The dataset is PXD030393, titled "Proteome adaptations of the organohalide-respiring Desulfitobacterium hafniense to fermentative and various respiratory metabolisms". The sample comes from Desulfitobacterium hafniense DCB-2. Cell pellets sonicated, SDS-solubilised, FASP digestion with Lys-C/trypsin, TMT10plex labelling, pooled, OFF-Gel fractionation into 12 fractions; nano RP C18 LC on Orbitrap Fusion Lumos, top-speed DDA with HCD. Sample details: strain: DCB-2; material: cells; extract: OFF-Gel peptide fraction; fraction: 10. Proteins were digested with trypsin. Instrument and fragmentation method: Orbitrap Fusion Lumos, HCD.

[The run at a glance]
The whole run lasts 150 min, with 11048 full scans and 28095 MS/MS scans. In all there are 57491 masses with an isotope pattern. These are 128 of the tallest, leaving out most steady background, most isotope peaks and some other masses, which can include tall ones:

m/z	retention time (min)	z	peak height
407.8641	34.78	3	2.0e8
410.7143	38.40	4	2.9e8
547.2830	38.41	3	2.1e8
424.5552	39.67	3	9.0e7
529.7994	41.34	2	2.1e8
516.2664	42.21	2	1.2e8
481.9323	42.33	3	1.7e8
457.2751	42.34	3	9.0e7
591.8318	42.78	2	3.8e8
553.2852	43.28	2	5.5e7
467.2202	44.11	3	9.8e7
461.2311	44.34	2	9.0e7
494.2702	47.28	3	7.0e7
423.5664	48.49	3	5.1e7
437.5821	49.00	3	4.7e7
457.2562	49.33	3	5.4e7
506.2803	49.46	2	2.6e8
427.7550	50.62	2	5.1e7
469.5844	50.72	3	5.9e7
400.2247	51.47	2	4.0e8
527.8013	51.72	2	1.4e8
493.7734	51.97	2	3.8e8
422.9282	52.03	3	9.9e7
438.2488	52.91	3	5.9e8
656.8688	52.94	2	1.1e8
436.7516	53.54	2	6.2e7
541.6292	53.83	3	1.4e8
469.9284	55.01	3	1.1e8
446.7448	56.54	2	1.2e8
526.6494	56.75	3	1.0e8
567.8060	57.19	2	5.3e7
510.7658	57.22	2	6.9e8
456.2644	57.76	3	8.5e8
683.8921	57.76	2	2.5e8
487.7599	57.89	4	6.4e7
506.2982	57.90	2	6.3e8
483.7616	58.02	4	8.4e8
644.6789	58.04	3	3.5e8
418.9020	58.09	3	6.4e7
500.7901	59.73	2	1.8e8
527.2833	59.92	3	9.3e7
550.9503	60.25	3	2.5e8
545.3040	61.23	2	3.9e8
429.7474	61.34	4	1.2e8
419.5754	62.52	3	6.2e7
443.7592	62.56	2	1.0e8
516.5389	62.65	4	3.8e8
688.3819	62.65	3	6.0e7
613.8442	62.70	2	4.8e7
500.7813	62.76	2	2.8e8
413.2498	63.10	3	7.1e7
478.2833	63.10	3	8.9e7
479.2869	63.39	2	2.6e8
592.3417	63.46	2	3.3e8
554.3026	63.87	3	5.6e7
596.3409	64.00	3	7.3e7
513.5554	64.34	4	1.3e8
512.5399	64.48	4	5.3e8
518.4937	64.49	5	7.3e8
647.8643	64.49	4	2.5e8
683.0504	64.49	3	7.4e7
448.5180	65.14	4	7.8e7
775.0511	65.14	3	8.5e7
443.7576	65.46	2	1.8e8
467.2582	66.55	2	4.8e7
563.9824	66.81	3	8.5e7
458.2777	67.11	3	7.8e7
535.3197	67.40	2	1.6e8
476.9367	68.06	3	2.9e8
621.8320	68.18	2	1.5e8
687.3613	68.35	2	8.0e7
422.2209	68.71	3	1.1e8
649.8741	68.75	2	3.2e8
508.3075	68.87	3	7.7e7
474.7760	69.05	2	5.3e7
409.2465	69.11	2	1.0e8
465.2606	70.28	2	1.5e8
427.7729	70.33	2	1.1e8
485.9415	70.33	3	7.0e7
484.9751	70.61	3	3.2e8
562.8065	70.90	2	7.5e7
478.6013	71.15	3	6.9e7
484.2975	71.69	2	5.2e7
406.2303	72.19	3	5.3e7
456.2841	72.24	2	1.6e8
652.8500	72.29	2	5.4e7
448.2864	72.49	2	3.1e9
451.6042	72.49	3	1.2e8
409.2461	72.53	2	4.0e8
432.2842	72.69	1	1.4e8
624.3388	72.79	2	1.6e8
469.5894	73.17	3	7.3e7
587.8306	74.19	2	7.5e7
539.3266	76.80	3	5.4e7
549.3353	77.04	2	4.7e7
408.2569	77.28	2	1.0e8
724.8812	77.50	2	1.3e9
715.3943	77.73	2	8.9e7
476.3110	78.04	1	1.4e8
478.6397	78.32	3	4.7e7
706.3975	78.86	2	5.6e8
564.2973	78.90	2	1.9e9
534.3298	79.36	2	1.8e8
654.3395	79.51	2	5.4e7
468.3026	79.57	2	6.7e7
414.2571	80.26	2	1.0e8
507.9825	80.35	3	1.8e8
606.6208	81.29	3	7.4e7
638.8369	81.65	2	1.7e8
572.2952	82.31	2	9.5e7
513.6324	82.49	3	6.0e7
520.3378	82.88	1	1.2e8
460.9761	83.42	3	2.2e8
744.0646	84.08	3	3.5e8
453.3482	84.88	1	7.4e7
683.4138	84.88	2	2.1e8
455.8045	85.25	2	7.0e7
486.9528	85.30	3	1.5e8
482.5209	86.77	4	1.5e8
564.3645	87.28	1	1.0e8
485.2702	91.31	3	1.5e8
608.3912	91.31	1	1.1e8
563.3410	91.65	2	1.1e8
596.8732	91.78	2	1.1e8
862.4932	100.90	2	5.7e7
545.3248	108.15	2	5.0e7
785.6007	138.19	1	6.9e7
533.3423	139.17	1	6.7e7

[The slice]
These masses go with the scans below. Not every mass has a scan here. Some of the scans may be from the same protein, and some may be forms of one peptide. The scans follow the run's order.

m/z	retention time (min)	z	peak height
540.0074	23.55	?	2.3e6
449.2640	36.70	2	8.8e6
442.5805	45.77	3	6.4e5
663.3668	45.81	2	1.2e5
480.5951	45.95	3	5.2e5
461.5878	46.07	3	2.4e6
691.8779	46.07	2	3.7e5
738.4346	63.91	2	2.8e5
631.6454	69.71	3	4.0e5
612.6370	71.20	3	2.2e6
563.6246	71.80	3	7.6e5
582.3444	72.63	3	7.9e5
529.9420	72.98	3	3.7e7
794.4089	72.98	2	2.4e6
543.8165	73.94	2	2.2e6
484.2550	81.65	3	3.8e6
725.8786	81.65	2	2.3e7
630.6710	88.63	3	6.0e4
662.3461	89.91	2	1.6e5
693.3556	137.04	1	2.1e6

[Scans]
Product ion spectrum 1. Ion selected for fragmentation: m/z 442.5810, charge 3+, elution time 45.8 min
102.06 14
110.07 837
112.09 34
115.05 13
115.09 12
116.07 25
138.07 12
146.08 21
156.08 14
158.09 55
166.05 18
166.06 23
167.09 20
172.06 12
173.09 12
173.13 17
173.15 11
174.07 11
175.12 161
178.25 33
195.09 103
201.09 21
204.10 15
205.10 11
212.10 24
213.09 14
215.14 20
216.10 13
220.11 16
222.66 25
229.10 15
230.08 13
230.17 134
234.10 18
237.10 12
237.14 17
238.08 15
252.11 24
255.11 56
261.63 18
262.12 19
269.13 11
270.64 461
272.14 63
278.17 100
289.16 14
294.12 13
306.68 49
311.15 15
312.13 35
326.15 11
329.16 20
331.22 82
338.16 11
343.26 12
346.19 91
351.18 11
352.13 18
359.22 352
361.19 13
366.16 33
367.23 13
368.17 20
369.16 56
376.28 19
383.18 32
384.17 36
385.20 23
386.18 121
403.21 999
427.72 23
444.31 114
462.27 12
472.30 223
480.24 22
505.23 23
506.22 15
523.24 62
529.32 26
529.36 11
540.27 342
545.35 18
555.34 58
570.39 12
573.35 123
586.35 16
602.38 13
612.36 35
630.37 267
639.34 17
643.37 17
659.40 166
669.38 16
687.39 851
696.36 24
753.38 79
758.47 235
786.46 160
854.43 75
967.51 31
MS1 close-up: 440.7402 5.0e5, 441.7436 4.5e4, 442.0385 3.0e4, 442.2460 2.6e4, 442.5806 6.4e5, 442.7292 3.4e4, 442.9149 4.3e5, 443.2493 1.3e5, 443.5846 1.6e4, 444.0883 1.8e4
Ions assigned: {"102.06": "Imm-E", "110.07": "Imm-H", "112.09": "Imm-R-NH3", "115.05": "internal GG", "158.09": "y(1)-NH3", "167.09": "internal HG-CO", "175.12": "y(1)", "195.09": "internal HG", "215.14": "internal IT", "216.10": "internal TGG", "229.10": "internal GGN", "230.17": "intact tag", "237.14": "internal VH", "252.11": "internal HGG", "262.12": "y(5)-NH3(2+)", "270.64": "y(5)(2+)", "272.14": "y(2)-NH3", "289.16": "y(2)", "329.16": "y(3)-NH3", "331.22": "a(1)", "346.19": "y(3)", "351.18": "internal GGVH", "359.22": "b(1)", "366.16": "internal HGGN", "385.20": "y(4)-H2O", "386.18": "y(4)-NH3", "403.21": "y(4)", "427.72": "y(9)(2+)", "444.31": "a(2)", "462.27": "b(7)(2+)", "472.30": "b(2)", "523.24": "y(5)-NH3", "540.27": "y(5)", "545.35": "a(3)", "555.34": "b(3)-H2O", "573.35": "b(3)", "602.38": "a(4)", "612.36": "b(4)-H2O", "630.37": "b(4)", "639.34": "y(6)", "659.40": "a(5)", "669.38": "b(5)-H2O", "687.39": "b(5)", "696.36": "y(7)", "753.38": "y(8)", "758.47": "a(6)", "786.46": "b(6)", "854.43": "y(9)", "967.51": "y(10)"}
Candidate: [TMT6plex]-EITGGVHGGNR
ID confidence: near certain
Also possible: none found
Protein: Urocanate reductase (Dhaf_4309, B8FUP4)

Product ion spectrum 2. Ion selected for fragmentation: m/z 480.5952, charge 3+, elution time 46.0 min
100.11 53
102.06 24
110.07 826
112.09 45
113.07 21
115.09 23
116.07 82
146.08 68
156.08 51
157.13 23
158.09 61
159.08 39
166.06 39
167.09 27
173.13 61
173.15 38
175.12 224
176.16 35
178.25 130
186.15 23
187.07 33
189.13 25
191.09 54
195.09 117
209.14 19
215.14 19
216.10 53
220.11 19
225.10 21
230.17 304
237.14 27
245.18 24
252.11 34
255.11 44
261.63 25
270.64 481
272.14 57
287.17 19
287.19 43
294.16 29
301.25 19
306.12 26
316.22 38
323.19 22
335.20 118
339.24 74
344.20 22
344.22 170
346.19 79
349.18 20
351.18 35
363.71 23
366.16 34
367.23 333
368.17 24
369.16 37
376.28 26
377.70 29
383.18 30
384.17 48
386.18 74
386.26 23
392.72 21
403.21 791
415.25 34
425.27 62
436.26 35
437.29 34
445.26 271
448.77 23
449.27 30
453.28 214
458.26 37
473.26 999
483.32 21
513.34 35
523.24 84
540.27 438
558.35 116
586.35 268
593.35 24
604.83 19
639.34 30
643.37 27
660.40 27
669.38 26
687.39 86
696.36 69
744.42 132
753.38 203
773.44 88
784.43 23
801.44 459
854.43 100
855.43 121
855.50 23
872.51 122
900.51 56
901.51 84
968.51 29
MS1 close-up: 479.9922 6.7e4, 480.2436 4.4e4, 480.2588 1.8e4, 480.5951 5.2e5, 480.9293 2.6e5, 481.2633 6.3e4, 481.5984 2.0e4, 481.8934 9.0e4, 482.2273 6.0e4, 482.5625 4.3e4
Compared with scan 1, this peptide measures about 114.04 Da heavier. The peaks in common include scan 1's y(3), y(4), y(5), y(5)(2+), y(6), y(7), y(8) and y(9). Shifted by that mass: scan 1's b(1) to 473.26 (b(3) here), b(2) to 586.35 (b(4) here), b(3) to 687.39 (b(5) here), b(4) to 744.42 (b(6) here), b(5) to 801.44 (b(7) here).
Ions assigned: {"102.06": "Imm-E", "110.07": "Imm-H", "112.09": "Imm-R-NH3", "158.09": "y(1)-NH3", "159.08": "internal TG", "167.09": "internal HG-CO", "175.12": "y(1)", "187.07": "internal GE", "195.09": "internal HG", "209.14": "internal VH-CO", "215.14": "internal IT", "216.10": "internal TGG", "230.17": "intact tag", "237.14": "internal VH", "252.11": "internal HGG", "270.64": "y(5)(2+)", "272.14": "y(2)-NH3", "287.19": "b(1)", "294.16": "internal GVH", "316.22": "a(2)", "344.22": "b(2)", "346.19": "y(3)", "351.18": "internal GGVH", "366.16": "internal HGGN", "386.18": "y(4)-NH3", "403.21": "y(4)", "445.26": "a(3)", "473.26": "b(3)", "523.24": "y(5)-NH3", "540.27": "y(5)", "558.35": "a(4)", "586.35": "b(4)", "639.34": "y(6)", "669.38": "b(5)-H2O", "687.39": "b(5)", "696.36": "y(7)", "744.42": "b(6)", "753.38": "y(8)", "773.44": "a(7)", "801.44": "b(7)", "854.43": "y(9)", "872.51": "a(8)", "900.51": "b(8)"}
Candidate: [TMT6plex]-GGEITGGVHGGNR
ID confidence: near certain
Also possible: none found
Protein: Urocanate reductase (Dhaf_4309, B8FUP4)

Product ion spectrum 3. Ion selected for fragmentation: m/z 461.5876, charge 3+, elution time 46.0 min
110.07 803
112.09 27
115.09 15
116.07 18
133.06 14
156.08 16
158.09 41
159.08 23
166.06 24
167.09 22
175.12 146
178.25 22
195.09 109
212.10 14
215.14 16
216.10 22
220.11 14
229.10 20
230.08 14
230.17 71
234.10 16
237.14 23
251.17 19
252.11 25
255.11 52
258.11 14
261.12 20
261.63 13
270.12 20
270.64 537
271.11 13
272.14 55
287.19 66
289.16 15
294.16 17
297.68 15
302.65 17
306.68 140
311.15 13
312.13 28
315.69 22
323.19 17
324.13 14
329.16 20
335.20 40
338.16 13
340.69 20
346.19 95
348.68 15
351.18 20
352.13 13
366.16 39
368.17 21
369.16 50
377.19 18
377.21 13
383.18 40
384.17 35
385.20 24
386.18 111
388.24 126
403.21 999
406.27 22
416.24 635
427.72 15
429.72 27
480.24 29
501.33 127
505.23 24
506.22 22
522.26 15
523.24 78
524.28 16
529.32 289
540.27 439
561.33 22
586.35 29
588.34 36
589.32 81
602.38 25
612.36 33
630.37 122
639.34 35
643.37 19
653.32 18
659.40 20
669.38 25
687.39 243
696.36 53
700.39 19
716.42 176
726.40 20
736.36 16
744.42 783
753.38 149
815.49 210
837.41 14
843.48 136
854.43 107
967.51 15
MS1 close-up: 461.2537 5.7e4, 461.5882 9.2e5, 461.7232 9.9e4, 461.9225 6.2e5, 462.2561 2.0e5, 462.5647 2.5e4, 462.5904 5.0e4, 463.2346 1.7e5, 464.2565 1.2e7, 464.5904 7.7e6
Compared with scan 1, this peptide measures about 57.02 Da heavier. Shared peaks include that scan's y(5), y(5)(2+), y(6), y(7), y(8), y(9), y(9)(2+) and y(10). Moved by the same mass: scan 1's b(1) to 416.24 (b(2) here), b(2) to 529.32 (b(3) here), b(3) to 630.37 (b(4) here), b(4) to 687.39 (b(5) here), b(5) to 744.42 (b(6) here).
Ions assigned: {"110.07": "Imm-H", "112.09": "Imm-R-NH3", "158.09": "y(1)-NH3", "159.08": "internal TG", "167.09": "internal HG-CO", "175.12": "y(1)", "195.09": "internal HG", "215.14": "internal IT", "216.10": "internal TGG", "229.10": "internal GGN", "230.17": "intact tag", "237.14": "internal VH", "252.11": "internal HGG", "270.64": "y(5)(2+)", "272.14": "y(2)-NH3", "287.19": "b(1)", "289.16": "y(2)", "294.16": "internal GVH", "329.16": "y(3)-NH3", "346.19": "y(3)", "348.68": "y(7)(2+)", "351.18": "internal GGVH", "366.16": "internal HGGN", "377.19": "y(8)(2+)", "385.20": "y(4)-H2O", "386.18": "y(4)-NH3", "388.24": "a(2)", "403.21": "y(4)", "416.24": "b(2)", "427.72": "y(9)(2+)", "501.33": "a(3)", "523.24": "y(5)-NH3", "529.32": "b(3)", "540.27": "y(5)", "602.38": "a(4)", "612.36": "b(4)-H2O", "630.37": "b(4)", "639.34": "y(6)", "659.40": "a(5)", "669.38": "b(5)-H2O", "687.39": "b(5)", "696.36": "y(7)", "716.42": "a(6)", "726.40": "b(6)-H2O", "736.36": "y(8)-NH3", "744.42": "b(6)", "753.38": "y(8)", "815.49": "a(7)", "837.41": "y(9)-NH3", "843.48": "b(7)", "854.43": "y(9)", "967.51": "y(10)"}
Candidate: [TMT6plex]-GEITGGVHGGNR
ID confidence: near certain
Also possible: none found
Protein: Urocanate reductase (Dhaf_4309, B8FUP4)

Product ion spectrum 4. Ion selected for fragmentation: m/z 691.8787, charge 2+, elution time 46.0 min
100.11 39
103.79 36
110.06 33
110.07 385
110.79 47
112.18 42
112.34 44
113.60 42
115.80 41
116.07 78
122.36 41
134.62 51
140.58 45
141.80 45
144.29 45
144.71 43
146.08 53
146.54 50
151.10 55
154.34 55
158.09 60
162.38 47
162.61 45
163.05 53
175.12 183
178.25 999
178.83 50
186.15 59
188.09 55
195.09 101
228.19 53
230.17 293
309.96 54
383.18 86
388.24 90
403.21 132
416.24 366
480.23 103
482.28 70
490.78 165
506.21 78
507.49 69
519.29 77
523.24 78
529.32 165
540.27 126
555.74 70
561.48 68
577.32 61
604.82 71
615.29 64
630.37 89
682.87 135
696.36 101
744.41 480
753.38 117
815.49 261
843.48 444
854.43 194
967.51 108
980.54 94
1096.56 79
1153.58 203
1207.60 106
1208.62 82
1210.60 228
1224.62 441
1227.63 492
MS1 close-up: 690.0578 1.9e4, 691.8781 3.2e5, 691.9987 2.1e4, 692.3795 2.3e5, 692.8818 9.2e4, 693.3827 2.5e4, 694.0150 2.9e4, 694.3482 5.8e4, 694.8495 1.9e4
The same neutral mass as scan 3, at another charge and at about the same time. The peaks in common include that scan's b(7), y(1), y(4), y(5), y(7), y(8), y(9) and y(10).
Ions assigned: {"110.07": "Imm-H", "158.09": "y(1)-NH3", "175.12": "y(1)", "195.09": "internal HG", "230.17": "intact tag", "388.24": "a(2)", "403.21": "y(4)", "416.24": "b(2)", "490.78": "b(8)(2+)", "519.29": "b(9)(2+)", "523.24": "y(5)-NH3", "529.32": "b(3)", "540.27": "y(5)", "604.82": "b(11)(2+)", "630.37": "b(4)", "682.87": "p-H2O(2+)", "696.36": "y(7)", "744.41": "b(6)", "753.38": "y(8)", "815.49": "a(7)", "843.48": "b(7)", "854.43": "y(9)", "967.51": "y(10)", "980.54": "b(8)", "1096.56": "y(11)"}
Candidate: [TMT6plex]-GEITGGVHGGNR
ID confidence: near certain
Also possible: none found
Protein: Urocanate reductase (Dhaf_4309, B8FUP4)

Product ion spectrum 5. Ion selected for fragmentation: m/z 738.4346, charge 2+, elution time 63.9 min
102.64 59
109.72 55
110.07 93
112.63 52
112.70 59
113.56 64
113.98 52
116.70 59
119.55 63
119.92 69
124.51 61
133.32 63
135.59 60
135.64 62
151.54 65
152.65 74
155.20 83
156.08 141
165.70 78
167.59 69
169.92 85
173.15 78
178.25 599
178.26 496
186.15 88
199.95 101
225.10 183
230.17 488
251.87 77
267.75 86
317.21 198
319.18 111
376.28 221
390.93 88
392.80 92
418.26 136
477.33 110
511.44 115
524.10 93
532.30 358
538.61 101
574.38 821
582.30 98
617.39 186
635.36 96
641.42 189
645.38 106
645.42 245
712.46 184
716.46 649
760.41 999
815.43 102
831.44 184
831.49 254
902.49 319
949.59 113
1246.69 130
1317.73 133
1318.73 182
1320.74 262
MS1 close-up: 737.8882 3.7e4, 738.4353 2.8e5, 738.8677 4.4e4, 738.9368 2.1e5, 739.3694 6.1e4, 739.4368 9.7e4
Ions assigned: {"230.17": "intact tag", "317.21": "b(1)", "376.28": "y(1)", "418.26": "b(2)", "477.33": "y(2)", "532.30": "b(4)", "574.38": "y(3)", "617.39": "a(5)", "645.38": "b(5)", "645.42": "y(4)", "716.46": "y(5)", "760.41": "b(6)", "831.44": "b(7)", "831.49": "y(6)", "902.49": "b(8)"}
Candidate: [TMT6plex]-STGGLN[Deamidated]AAPTK[TMT6plex]
ID confidence: near certain
Also possible: none found
Protein: Urocanate reductase (Dhaf_4309, B8FUP4)

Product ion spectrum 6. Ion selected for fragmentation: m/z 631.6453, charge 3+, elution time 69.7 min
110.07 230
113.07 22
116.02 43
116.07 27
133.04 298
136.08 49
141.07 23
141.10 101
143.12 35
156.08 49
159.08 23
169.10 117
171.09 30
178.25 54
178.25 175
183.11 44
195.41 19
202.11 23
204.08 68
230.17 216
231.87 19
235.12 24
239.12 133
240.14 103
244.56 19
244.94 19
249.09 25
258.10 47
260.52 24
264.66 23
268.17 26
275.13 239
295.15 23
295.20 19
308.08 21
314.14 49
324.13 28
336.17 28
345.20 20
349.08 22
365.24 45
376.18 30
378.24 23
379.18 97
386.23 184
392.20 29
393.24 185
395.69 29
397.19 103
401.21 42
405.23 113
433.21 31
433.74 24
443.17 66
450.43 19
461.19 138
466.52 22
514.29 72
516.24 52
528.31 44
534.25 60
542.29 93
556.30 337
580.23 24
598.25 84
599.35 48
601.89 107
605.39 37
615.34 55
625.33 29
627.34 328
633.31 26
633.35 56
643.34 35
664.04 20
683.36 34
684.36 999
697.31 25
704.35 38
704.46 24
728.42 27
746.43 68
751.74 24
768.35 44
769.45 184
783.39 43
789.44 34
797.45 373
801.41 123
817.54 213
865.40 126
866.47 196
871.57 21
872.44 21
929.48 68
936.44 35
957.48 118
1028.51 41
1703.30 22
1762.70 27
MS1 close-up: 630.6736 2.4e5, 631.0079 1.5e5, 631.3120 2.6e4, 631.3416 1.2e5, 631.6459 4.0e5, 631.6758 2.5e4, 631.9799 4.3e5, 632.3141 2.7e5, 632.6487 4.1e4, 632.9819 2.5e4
Ions assigned: {"110.07": "Imm-H", "133.04": "Imm-C(cam)", "136.08": "Imm-Y", "141.10": "internal AP-CO", "159.08": "y(2)-CH4SO", "169.10": "internal AP", "230.17": "intact tag", "239.12": "internal HT", "240.14": "internal APA", "249.09": "internal TM[Oxidation]", "268.17": "internal PAV", "275.13": "internal HH", "324.13": "y(3)", "365.24": "a(1)", "376.18": "internal HHT", "393.24": "b(1)", "397.19": "y(4)-CH4SO", "401.21": "y(8)-CH4SO(2+)", "405.23": "internal PAVH", "433.21": "y(8)(2+)", "443.17": "y(4)-H2O", "461.19": "y(4)", "528.31": "a(2)", "534.25": "y(5)-CH4SO", "542.29": "internal PAVHH", "556.30": "b(2)", "580.23": "y(5)-H2O", "598.25": "y(5)", "599.35": "a(3)", "627.34": "b(3)", "633.31": "y(6)-CH4SO", "643.34": "internal PAVHHT", "684.36": "b(4)", "697.31": "y(6)", "704.35": "y(7)-CH4SO", "768.35": "y(7)", "769.45": "a(5)", "797.45": "b(5)", "801.41": "y(8)-CH4SO", "865.40": "y(8)", "872.44": "y(9)-CH4SO", "929.48": "a(6)", "936.44": "y(9)", "957.48": "b(6)", "1028.51": "b(7)"}
Candidate: [TMT6plex]-YYAGLC[Carbamidomethyl]APAVHHTM[Oxidation]G
ID confidence: very likely
Also possible: none found
Protein: Urocanate reductase (Dhaf_4309, B8FUP4)

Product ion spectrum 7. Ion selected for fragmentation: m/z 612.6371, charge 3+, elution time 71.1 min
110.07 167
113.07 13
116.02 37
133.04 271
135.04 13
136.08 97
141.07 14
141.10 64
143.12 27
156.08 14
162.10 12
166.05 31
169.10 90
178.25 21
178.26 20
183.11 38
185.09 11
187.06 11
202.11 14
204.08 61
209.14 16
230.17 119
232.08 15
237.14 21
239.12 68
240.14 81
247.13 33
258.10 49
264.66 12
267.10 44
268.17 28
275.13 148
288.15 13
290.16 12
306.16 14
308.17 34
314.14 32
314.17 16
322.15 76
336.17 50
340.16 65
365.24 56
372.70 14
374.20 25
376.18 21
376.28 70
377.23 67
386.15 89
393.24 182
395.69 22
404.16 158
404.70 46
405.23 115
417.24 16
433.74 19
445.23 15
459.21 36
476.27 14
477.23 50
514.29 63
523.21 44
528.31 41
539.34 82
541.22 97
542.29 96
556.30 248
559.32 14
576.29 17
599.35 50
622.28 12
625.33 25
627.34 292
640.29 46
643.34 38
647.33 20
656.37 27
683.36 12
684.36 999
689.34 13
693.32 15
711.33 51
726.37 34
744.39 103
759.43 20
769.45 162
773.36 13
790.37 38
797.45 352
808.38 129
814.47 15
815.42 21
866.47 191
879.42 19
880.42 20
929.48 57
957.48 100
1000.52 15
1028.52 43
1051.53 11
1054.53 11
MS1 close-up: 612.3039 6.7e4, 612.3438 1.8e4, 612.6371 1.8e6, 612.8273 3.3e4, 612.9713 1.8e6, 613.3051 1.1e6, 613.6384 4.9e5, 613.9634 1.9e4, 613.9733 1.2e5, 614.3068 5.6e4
Compared with scan 6, this peptide measures about 57.02 Da lighter. The peaks in common include scan 6's b(1), b(2), b(3), b(4), b(5), b(6) and b(7). Shifted by that mass: scan 6's y(3) to 267.10 (y(2) here), y(4) to 404.16 (y(3) here), y(5) to 541.22 (y(4) here), y(6) to 640.29 (y(5) here), y(7) to 711.33 (y(6) here).
Ions assigned: {"110.07": "Imm-H", "133.04": "Imm-C(cam)", "136.08": "Imm-Y", "141.10": "internal AP-CO", "166.05": "y(1)", "169.10": "internal AP", "204.08": "internal C[Carbamidomethyl]A-CO", "209.14": "internal VH-CO", "230.17": "intact tag", "232.08": "internal C[Carbamidomethyl]A", "237.14": "internal VH", "239.12": "internal HT", "240.14": "internal APA", "247.13": "internal HH-CO", "267.10": "y(2)", "268.17": "internal PAV", "275.13": "internal HH", "308.17": "internal AVH", "340.16": "y(3)-CH4SO", "365.24": "a(1)", "372.70": "y(7)-CH4SO(2+)", "374.20": "internal VHH", "376.18": "internal HHT", "386.15": "y(3)-H2O", "393.24": "b(1)", "395.69": "y(7)-H2O(2+)", "404.16": "y(3)", "404.70": "y(7)(2+)", "405.23": "internal PAVH", "445.23": "internal AVHH", "477.23": "y(4)-CH4SO", "523.21": "y(4)-H2O", "528.31": "a(2)", "541.22": "y(4)", "542.29": "internal PAVHH", "556.30": "b(2)", "576.29": "y(5)-CH4SO", "599.35": "a(3)", "622.28": "y(5)-H2O", "627.34": "b(3)", "640.29": "y(5)", "643.34": "internal PAVHHT", "647.33": "y(6)-CH4SO", "656.37": "a(4)", "684.36": "b(4)", "693.32": "y(6)-H2O", "711.33": "y(6)", "744.39": "y(7)-CH4SO", "769.45": "a(5)", "790.37": "y(7)-H2O", "797.45": "b(5)", "808.38": "y(7)", "815.42": "y(8)-CH4SO", "879.42": "y(8)", "880.42": "y(8)+i", "929.48": "a(6)", "957.48": "b(6)", "1000.52": "a(7)", "1028.52": "b(7)"}
Candidate: [TMT6plex]-YYAGLC[Carbamidomethyl]APAVHHTM[Oxidation]
ID confidence: near certain
Also possible: none found
Protein: Urocanate reductase (Dhaf_4309, B8FUP4)

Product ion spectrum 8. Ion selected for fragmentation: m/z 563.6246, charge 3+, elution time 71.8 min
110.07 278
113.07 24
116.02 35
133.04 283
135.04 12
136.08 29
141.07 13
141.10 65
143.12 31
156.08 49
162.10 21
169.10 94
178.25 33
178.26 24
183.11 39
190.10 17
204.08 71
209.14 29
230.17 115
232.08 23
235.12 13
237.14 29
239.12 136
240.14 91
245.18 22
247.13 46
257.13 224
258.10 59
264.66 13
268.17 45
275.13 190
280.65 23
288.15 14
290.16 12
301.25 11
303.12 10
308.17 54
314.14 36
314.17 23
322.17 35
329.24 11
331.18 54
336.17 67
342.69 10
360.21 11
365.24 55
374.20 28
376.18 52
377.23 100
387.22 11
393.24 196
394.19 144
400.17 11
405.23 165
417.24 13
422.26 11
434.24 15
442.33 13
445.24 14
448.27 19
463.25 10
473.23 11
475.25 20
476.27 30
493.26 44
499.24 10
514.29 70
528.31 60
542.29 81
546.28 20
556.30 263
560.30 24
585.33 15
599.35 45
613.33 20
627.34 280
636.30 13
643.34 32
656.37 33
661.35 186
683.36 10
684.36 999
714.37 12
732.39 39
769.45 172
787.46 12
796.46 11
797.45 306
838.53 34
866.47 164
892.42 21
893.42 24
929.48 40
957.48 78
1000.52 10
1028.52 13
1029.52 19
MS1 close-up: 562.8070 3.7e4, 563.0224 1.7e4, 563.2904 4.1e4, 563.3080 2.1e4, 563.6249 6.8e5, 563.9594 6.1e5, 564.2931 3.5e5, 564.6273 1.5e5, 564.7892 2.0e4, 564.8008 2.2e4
Against scan 7, the neutral mass is about 147.04 Da lighter. The peaks in common include scan 7's b(1), b(2), b(3), b(4), b(5), b(6) and b(7). Shifted by that mass, divided by the ion's charge: that scan's y(3) to 257.13 (y(2) here), y(4) to 394.19 (y(3) here), y(5) to 493.26 (y(4) here), y(7) to 661.35 (y(6) here), y(7)(2+) to 331.18 (y(6)(2+) here).
Ions assigned: {"110.07": "Imm-H", "133.04": "Imm-C(cam)", "136.08": "Imm-Y", "141.10": "internal AP-CO", "169.10": "internal AP", "204.08": "internal C[Carbamidomethyl]A-CO", "209.14": "internal VH-CO", "230.17": "intact tag", "232.08": "internal C[Carbamidomethyl]A", "237.14": "internal VH", "239.12": "y(2)-H2O", "240.14": "internal APA", "247.13": "y(4)(2+)", "257.13": "y(2)", "268.17": "internal PAV", "275.13": "internal HH", "308.17": "internal AVH", "322.17": "y(6)-H2O(2+)", "331.18": "y(6)(2+)", "365.24": "a(1)", "374.20": "internal VHH", "376.18": "y(3)-H2O", "393.24": "b(1)", "394.19": "y(3)", "400.17": "internal C[Carbamidomethyl]APA", "405.23": "internal PAVH", "445.24": "internal AVHH", "475.25": "y(4)-H2O", "493.26": "y(4)", "528.31": "a(2)", "542.29": "internal PAVHH", "546.28": "y(5)-H2O", "556.30": "b(2)", "599.35": "a(3)", "627.34": "b(3)", "643.34": "y(6)-H2O", "656.37": "a(4)", "661.35": "y(6)", "684.36": "b(4)", "714.37": "y(7)-H2O", "732.39": "y(7)", "769.45": "a(5)", "797.45": "b(5)", "892.42": "y(8)", "929.48": "a(6)", "957.48": "b(6)", "1000.52": "a(7)", "1028.52": "b(7)"}
Candidate: [TMT6plex]-YYAGLC[Carbamidomethyl]APAVHHT
ID confidence: near certain
Also possible: none found
Protein: Urocanate reductase (Dhaf_4309, B8FUP4)

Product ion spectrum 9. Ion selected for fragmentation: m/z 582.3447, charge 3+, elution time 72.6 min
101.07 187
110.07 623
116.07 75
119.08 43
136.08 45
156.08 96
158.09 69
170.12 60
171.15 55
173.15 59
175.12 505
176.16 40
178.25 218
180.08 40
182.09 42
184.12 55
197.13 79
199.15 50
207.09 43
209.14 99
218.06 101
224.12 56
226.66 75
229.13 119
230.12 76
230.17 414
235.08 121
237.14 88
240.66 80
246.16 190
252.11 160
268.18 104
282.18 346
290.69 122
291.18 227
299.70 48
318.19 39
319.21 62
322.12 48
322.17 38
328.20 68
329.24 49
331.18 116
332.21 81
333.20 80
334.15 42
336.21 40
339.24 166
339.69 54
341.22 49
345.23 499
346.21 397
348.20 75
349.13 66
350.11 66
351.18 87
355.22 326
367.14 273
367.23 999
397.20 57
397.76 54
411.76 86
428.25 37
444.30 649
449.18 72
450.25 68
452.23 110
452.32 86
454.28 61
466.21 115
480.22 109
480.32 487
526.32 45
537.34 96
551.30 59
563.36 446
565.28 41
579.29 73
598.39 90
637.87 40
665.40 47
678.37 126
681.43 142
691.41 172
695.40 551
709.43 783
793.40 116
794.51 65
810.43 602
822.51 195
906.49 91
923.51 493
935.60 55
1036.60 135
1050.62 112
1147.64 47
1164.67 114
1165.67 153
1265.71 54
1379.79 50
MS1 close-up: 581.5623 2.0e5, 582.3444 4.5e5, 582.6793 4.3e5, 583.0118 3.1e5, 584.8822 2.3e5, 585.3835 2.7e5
Ions assigned: {"101.07": "Imm-Q", "110.07": "Imm-H", "158.09": "y(1)-NH3", "171.15": "internal VV-CO", "175.12": "y(1)", "184.12": "b(1)(2+)", "199.15": "internal VV", "209.14": "internal HV-CO", "224.12": "internal NH-CO", "229.13": "y(2)-NH3", "230.12": "internal TQ", "230.17": "intact tag", "237.14": "internal HV", "240.66": "b(2)(2+)", "246.16": "y(2)", "252.11": "internal NH", "282.18": "b(3)-H2O(2+)", "291.18": "b(3)(2+)", "328.20": "y(3)-NH3", "336.21": "internal HVV", "339.24": "a(1)", "339.69": "y(6)-NH3(2+)", "345.23": "y(3)", "346.21": "b(4)-H2O(2+)", "348.20": "y(6)(2+)", "351.18": "internal NHV", "355.22": "b(4)(2+)", "367.14": "internal DNH", "367.23": "b(1)", "397.20": "y(7)-NH3(2+)", "411.76": "b(5)(2+)", "444.30": "y(4)", "450.25": "internal NHVV", "452.32": "a(2)", "466.21": "internal DNHV", "480.22": "internal LDNH", "480.32": "b(2)", "563.36": "b(3)-H2O", "678.37": "y(6)-NH3", "681.43": "a(4)", "691.41": "b(4)-H2O", "695.40": "y(6)", "709.43": "b(4)", "793.40": "y(7)-NH3", "794.51": "a(5)", "810.43": "y(7)", "822.51": "b(5)", "906.49": "y(8)-NH3", "923.51": "y(8)", "935.60": "b(6)", "1036.60": "y(9)", "1050.62": "b(7)", "1147.64": "b(8)-NH3", "1164.67": "b(8)", "1165.67": "b(8)+i", "1265.71": "y(11)"}
Candidate: [TMT6plex]-HLTQILDNHVVAR
ID confidence: near certain
Also possible: none found
Protein: Diguanylate cyclase/phosphodiesterase with PAS/PAC sensor(S) (Dhaf_2313, B8FTB0)

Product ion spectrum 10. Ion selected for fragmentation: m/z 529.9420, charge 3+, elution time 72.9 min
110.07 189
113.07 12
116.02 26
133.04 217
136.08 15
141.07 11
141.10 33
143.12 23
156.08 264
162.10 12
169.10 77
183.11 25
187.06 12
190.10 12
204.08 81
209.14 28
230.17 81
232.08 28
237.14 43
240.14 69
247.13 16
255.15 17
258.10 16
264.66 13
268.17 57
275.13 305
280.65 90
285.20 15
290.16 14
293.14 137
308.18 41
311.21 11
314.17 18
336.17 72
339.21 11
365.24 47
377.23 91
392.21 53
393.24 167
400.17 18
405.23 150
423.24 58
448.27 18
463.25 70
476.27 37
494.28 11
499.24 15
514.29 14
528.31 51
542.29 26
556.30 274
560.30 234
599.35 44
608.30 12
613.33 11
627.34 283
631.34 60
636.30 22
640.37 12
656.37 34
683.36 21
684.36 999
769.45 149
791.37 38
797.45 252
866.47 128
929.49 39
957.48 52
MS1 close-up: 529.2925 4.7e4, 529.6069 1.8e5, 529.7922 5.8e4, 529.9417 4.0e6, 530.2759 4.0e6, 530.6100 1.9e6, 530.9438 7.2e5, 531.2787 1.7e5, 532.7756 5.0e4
Compared with scan 8, this peptide measures about 101.05 Da lighter. Shared peaks include scan 8's b(1), b(2), b(3), b(4), b(5) and b(6). Shifted by that mass, divided by the ion's charge: that scan's y(2) to 156.08 (y(1) here), y(3) to 293.14 (y(2) here), y(4) to 392.21 (y(3) here), y(6) to 560.30 (y(5) here), y(6)(2+) to 280.65 (y(5)(2+) here).
Ions assigned: {"110.07": "Imm-H", "133.04": "Imm-C(cam)", "136.08": "Imm-Y", "141.10": "internal AP-CO", "156.08": "y(1)", "169.10": "internal AP", "204.08": "internal C[Carbamidomethyl]A-CO", "209.14": "internal VH-CO", "230.17": "intact tag", "232.08": "internal C[Carbamidomethyl]A", "237.14": "internal VH", "240.14": "internal APA", "268.17": "internal PAV", "275.13": "y(2)-H2O", "280.65": "y(5)(2+)", "293.14": "y(2)", "308.18": "internal AVH", "339.21": "internal APAV", "365.24": "a(1)", "392.21": "y(3)", "393.24": "b(1)", "400.17": "internal C[Carbamidomethyl]APA", "405.23": "internal PAVH", "463.25": "y(4)", "528.31": "a(2)", "556.30": "b(2)", "560.30": "y(5)", "599.35": "a(3)", "627.34": "b(3)", "631.34": "y(6)", "656.37": "a(4)", "684.36": "b(4)", "769.45": "a(5)", "791.37": "y(7)", "797.45": "b(5)", "929.49": "a(6)", "957.48": "b(6)"}
Candidate: [TMT6plex]-YYAGLC[Carbamidomethyl]APAVHH
ID confidence: near certain
Also possible: none found
Protein: Urocanate reductase (Dhaf_4309, B8FUP4)

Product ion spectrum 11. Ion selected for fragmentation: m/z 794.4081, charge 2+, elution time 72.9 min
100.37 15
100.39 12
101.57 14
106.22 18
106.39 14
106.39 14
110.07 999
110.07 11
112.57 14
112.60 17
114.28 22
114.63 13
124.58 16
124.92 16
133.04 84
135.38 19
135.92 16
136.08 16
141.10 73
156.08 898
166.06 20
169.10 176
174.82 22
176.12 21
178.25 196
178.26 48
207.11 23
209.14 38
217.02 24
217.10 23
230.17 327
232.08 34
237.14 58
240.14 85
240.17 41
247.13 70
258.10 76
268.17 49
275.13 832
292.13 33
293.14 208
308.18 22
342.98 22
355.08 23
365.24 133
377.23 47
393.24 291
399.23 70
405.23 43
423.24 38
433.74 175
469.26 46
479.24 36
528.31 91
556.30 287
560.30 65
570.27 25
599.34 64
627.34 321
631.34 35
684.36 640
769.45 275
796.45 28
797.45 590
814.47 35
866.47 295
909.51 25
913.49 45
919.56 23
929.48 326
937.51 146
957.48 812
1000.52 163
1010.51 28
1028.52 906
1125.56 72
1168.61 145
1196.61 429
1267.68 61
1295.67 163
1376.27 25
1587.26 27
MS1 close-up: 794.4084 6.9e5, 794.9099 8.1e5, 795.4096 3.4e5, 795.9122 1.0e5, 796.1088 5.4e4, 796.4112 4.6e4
Same neutral mass as scan 10, in a different charge state and at about the same time. Shared peaks include that scan's b(3), b(4), b(5), b(6), y(1), y(2), y(5) and y(6).
Ions assigned: {"110.07": "Imm-H", "133.04": "Imm-C(cam)", "136.08": "Imm-Y", "141.10": "internal AP-CO", "156.08": "y(1)", "169.10": "internal AP", "209.14": "internal VH-CO", "230.17": "intact tag", "232.08": "internal C[Carbamidomethyl]A", "237.14": "internal VH", "240.14": "internal APA", "268.17": "internal PAV", "275.13": "y(2)-H2O", "292.13": "internal YAG", "293.14": "y(2)", "308.18": "internal AVH", "365.24": "a(1)", "393.24": "b(1)", "405.23": "internal PAVH", "528.31": "a(2)", "556.30": "b(2)", "560.30": "y(5)", "599.34": "a(3)", "627.34": "b(3)", "631.34": "y(6)", "684.36": "b(4)", "769.45": "a(5)", "797.45": "b(5)", "929.48": "a(6)", "957.48": "b(6)", "1000.52": "a(7)", "1010.51": "b(7)-H2O", "1028.52": "b(7)", "1125.56": "b(8)", "1168.61": "a(9)", "1196.61": "b(9)", "1267.68": "a(10)", "1295.67": "b(10)"}
Candidate: [TMT6plex]-YYAGLC[Carbamidomethyl]APAVHH
ID confidence: near certain
Also possible: none found
Protein: Urocanate reductase (Dhaf_4309, B8FUP4)

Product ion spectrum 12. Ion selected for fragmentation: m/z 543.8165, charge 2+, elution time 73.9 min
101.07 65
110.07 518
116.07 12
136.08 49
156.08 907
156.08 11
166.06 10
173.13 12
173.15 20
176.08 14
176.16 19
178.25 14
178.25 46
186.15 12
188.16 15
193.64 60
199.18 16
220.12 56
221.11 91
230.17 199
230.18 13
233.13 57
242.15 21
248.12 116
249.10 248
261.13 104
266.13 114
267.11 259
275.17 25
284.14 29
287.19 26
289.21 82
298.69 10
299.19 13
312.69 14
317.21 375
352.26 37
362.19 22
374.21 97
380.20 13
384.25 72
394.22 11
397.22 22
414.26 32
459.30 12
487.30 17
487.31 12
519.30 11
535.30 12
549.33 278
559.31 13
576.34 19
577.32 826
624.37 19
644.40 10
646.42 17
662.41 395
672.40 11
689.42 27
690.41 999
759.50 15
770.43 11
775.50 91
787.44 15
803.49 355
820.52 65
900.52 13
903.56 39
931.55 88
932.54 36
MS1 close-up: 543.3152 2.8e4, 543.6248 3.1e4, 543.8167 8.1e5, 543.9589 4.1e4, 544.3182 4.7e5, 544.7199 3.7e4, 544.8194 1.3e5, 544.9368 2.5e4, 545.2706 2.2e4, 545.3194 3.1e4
Ions assigned: {"101.07": "Imm-Q", "110.07": "Imm-H", "136.08": "Imm-Y", "156.08": "y(1)", "230.17": "intact tag", "233.13": "internal PY-CO", "242.15": "internal LQ", "261.13": "internal PY", "266.13": "y(2)-H2O", "267.11": "y(2)-NH3", "284.14": "y(2)", "289.21": "a(1)", "317.21": "b(1)", "374.21": "internal PYL", "380.20": "y(3)-NH3", "397.22": "y(3)", "414.26": "b(2)", "487.30": "internal PYLL", "535.30": "p-NH3(2+)", "549.33": "a(3)", "559.31": "b(3)-H2O", "577.32": "b(3)", "662.41": "a(4)", "672.40": "b(4)-H2O", "690.41": "b(4)", "770.43": "y(6)", "775.50": "a(5)", "803.49": "b(5)", "903.56": "a(6)", "931.55": "b(6)"}
Candidate: [TMT6plex]-SPYLLQH
ID confidence: near certain
Also possible: none found
Protein: Spermatogenesis-associated protein 20-like TRX domain-containing protein (Dhaf_3335, B8G2K3)

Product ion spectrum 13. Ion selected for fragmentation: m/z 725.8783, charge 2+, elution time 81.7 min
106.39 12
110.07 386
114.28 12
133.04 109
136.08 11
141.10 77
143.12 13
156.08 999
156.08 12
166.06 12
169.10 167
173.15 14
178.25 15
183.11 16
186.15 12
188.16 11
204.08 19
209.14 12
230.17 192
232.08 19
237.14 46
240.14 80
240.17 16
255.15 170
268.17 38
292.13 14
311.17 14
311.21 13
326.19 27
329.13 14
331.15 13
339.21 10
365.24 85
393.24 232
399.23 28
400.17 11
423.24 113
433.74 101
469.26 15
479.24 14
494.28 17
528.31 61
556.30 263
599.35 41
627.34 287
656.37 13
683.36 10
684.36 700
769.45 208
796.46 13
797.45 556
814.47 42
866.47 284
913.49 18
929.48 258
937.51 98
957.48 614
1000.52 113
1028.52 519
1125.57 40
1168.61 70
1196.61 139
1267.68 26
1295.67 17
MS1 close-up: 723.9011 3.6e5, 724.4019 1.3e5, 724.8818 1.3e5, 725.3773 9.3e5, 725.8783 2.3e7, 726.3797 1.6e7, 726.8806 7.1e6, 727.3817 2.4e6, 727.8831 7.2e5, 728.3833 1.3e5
Against scan 11, the neutral mass is about 137.06 Da lighter. Recurring here: that scan's b(4), b(5), b(6), b(7), b(8), b(9), b(10) and y(1). Shifted by that mass: that scan's y(5) to 423.24 (y(4) here), y(6) to 494.28 (y(5) here).
Ions assigned: {"110.07": "Imm-H", "133.04": "Imm-C(cam)", "136.08": "Imm-Y", "141.10": "internal AP-CO", "156.08": "y(1)", "169.10": "internal AP", "204.08": "internal C[Carbamidomethyl]A-CO", "230.17": "intact tag", "232.08": "internal C[Carbamidomethyl]A", "237.14": "y(2)-H2O", "240.14": "internal APA", "255.15": "y(2)", "268.17": "internal PAV", "292.13": "internal YAG", "326.19": "y(3)", "329.13": "internal C[Carbamidomethyl]AP", "331.15": "internal GLC[Carbamidomethyl]", "339.21": "internal APAV", "365.24": "a(1)", "393.24": "b(1)", "400.17": "internal C[Carbamidomethyl]APA", "423.24": "y(4)", "494.28": "y(5)", "528.31": "a(2)", "556.30": "b(2)", "599.35": "a(3)", "627.34": "b(3)", "656.37": "a(4)", "684.36": "b(4)", "769.45": "a(5)", "797.45": "b(5)", "929.48": "a(6)", "957.48": "b(6)", "1000.52": "a(7)", "1028.52": "b(7)", "1125.57": "b(8)", "1168.61": "a(9)", "1196.61": "b(9)", "1267.68": "a(10)", "1295.67": "b(10)"}
Candidate: [TMT6plex]-YYAGLC[Carbamidomethyl]APAVH
ID confidence: near certain
Also possible: none found
Protein: Urocanate reductase (Dhaf_4309, B8FUP4)

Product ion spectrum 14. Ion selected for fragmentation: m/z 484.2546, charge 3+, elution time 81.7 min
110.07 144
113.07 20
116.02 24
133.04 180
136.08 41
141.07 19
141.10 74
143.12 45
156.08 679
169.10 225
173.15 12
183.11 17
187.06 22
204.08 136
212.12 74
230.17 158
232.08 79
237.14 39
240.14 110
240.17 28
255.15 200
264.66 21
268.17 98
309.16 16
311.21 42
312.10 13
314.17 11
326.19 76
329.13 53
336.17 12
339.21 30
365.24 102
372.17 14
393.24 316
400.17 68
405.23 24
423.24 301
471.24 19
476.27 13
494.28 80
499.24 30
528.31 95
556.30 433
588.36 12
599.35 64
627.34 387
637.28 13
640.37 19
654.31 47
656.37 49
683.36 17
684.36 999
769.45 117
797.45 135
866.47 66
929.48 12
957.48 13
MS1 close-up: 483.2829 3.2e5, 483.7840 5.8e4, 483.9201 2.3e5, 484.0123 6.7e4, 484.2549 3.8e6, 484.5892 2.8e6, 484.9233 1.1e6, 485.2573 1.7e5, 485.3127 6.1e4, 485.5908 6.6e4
Same neutral mass as scan 13, at another charge and at about the same time. Shared peaks include scan 13's b(4), b(5), b(6), y(1), y(2), y(3), y(4) and y(5).
Ions assigned: {"110.07": "Imm-H", "133.04": "Imm-C(cam)", "136.08": "Imm-Y", "141.10": "internal AP-CO", "156.08": "y(1)", "169.10": "internal AP", "204.08": "internal C[Carbamidomethyl]A-CO", "212.12": "y(4)(2+)", "230.17": "intact tag", "232.08": "internal C[Carbamidomethyl]A", "237.14": "y(2)-H2O", "240.14": "internal APA", "255.15": "y(2)", "268.17": "internal PAV", "326.19": "y(3)", "329.13": "internal C[Carbamidomethyl]AP", "339.21": "internal APAV", "365.24": "a(1)", "393.24": "b(1)", "400.17": "internal C[Carbamidomethyl]APA", "405.23": "y(4)-H2O", "423.24": "y(4)", "494.28": "y(5)", "528.31": "a(2)", "556.30": "b(2)", "599.35": "a(3)", "627.34": "b(3)", "654.31": "y(6)", "656.37": "a(4)", "684.36": "b(4)", "769.45": "a(5)", "797.45": "b(5)", "929.48": "a(6)", "957.48": "b(6)"}
Candidate: [TMT6plex]-YYAGLC[Carbamidomethyl]APAVH
ID confidence: near certain
Also possible: none found
Protein: Urocanate reductase (Dhaf_4309, B8FUP4)

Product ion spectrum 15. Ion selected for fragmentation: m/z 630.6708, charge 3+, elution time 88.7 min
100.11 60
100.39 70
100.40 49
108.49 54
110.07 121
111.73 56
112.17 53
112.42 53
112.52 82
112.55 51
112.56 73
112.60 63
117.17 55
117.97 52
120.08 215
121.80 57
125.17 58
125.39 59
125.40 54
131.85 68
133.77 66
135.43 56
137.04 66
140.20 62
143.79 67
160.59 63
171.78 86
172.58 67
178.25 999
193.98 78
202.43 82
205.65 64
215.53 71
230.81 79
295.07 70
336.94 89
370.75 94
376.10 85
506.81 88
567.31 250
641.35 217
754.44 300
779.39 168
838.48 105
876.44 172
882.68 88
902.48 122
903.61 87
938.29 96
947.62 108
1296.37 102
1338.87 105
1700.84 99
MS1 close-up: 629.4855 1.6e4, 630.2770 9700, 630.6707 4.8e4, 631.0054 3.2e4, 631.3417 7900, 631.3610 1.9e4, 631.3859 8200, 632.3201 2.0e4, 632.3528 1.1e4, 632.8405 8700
Ions assigned: {"110.07": "Imm-H", "120.08": "Imm-F", "567.31": "y(5)", "641.35": "b(3)", "754.44": "b(4)", "779.39": "y(7)", "876.44": "y(8)"}
Candidate: [TMT6plex]-YTFLM[Oxidation]IPPDHGPTR
ID confidence: very likely
Also possible: none found
Protein: Peptidase M23 (Dhaf_4435, B8FVN8)

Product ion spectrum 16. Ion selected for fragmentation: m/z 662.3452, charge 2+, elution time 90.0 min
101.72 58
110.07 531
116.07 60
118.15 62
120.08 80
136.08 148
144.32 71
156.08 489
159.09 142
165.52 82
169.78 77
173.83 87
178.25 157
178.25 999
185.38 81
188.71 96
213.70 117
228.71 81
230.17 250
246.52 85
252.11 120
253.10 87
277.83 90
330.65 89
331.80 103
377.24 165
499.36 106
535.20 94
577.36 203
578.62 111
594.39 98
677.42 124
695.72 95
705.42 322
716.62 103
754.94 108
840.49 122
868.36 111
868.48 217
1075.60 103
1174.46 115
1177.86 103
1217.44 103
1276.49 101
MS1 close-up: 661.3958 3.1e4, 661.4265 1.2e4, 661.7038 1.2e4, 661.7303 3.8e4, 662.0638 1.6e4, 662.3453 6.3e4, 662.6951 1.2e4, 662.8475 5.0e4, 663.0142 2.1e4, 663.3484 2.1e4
Ions assigned: {"110.07": "Imm-H", "120.08": "Imm-F", "136.08": "Imm-Y", "156.08": "y(1)", "159.09": "Imm-W", "230.17": "intact tag", "252.11": "y(2)-H2O", "253.10": "y(2)-NH3", "377.24": "b(1)", "577.36": "b(3)", "677.42": "a(4)", "705.42": "b(4)", "840.49": "a(5)", "868.48": "b(5)"}
Candidate: [TMT6plex]-FVTQYWNH
ID confidence: near certain
Also possible: none found
Protein: SnoaL-like domain-containing protein (Dhaf_1132, B8FZW8)

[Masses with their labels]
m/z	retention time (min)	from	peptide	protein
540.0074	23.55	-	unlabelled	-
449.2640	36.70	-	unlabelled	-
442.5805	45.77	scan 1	[TMT6plex]-EITGGVHGGNR	Urocanate reductase (B8FUP4)
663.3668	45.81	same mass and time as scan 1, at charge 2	[TMT6plex]-EITGGVHGGNR	Urocanate reductase (B8FUP4)
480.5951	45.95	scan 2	[TMT6plex]-GGEITGGVHGGNR	Urocanate reductase (B8FUP4)
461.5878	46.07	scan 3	[TMT6plex]-GEITGGVHGGNR	Urocanate reductase (B8FUP4)
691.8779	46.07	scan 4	[TMT6plex]-GEITGGVHGGNR	Urocanate reductase (B8FUP4)
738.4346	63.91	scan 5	[TMT6plex]-STGGLN[Deamidated]AAPTK[TMT6plex]	Urocanate reductase (B8FUP4)
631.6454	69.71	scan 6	[TMT6plex]-YYAGLC[Carbamidomethyl]APAVHHTM[Oxidation]G	Urocanate reductase (B8FUP4)
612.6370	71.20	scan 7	[TMT6plex]-YYAGLC[Carbamidomethyl]APAVHHTM[Oxidation]	Urocanate reductase (B8FUP4)
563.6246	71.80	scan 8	[TMT6plex]-YYAGLC[Carbamidomethyl]APAVHHT	Urocanate reductase (B8FUP4)
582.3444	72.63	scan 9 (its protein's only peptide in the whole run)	[TMT6plex]-HLTQILDNHVVAR	Diguanylate cyclase/phosphodiesterase with PAS/PAC sensor(S) (B8FTB0) (rests on one peptide)
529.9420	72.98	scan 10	[TMT6plex]-YYAGLC[Carbamidomethyl]APAVHH	Urocanate reductase (B8FUP4)
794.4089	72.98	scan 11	[TMT6plex]-YYAGLC[Carbamidomethyl]APAVHH	Urocanate reductase (B8FUP4)
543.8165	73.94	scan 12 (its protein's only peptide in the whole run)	[TMT6plex]-SPYLLQH	Spermatogenesis-associated protein 20-like TRX domain-containing protein (B8G2K3) (rests on one peptide)
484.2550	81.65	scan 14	[TMT6plex]-YYAGLC[Carbamidomethyl]APAVH	Urocanate reductase (B8FUP4)
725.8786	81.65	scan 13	[TMT6plex]-YYAGLC[Carbamidomethyl]APAVH	Urocanate reductase (B8FUP4)
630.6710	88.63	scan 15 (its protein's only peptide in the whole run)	[TMT6plex]-YTFLM[Oxidation]IPPDHGPTR	Peptidase M23 (B8FVN8) (rests on one peptide)
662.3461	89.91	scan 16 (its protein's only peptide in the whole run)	[TMT6plex]-FVTQYWNH	SnoaL-like domain-containing protein (B8FZW8) (rests on one peptide)
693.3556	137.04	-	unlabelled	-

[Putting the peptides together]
- Scans 1, 2, 3, 4, 5, 6, 7, 8, 10, 11, 13 and 14: 9 peptides of Urocanate reductase (Dhaf_4309, B8FUP4). These scans cover residues 85-95, 410-424 and 448-460 of its 598 residues.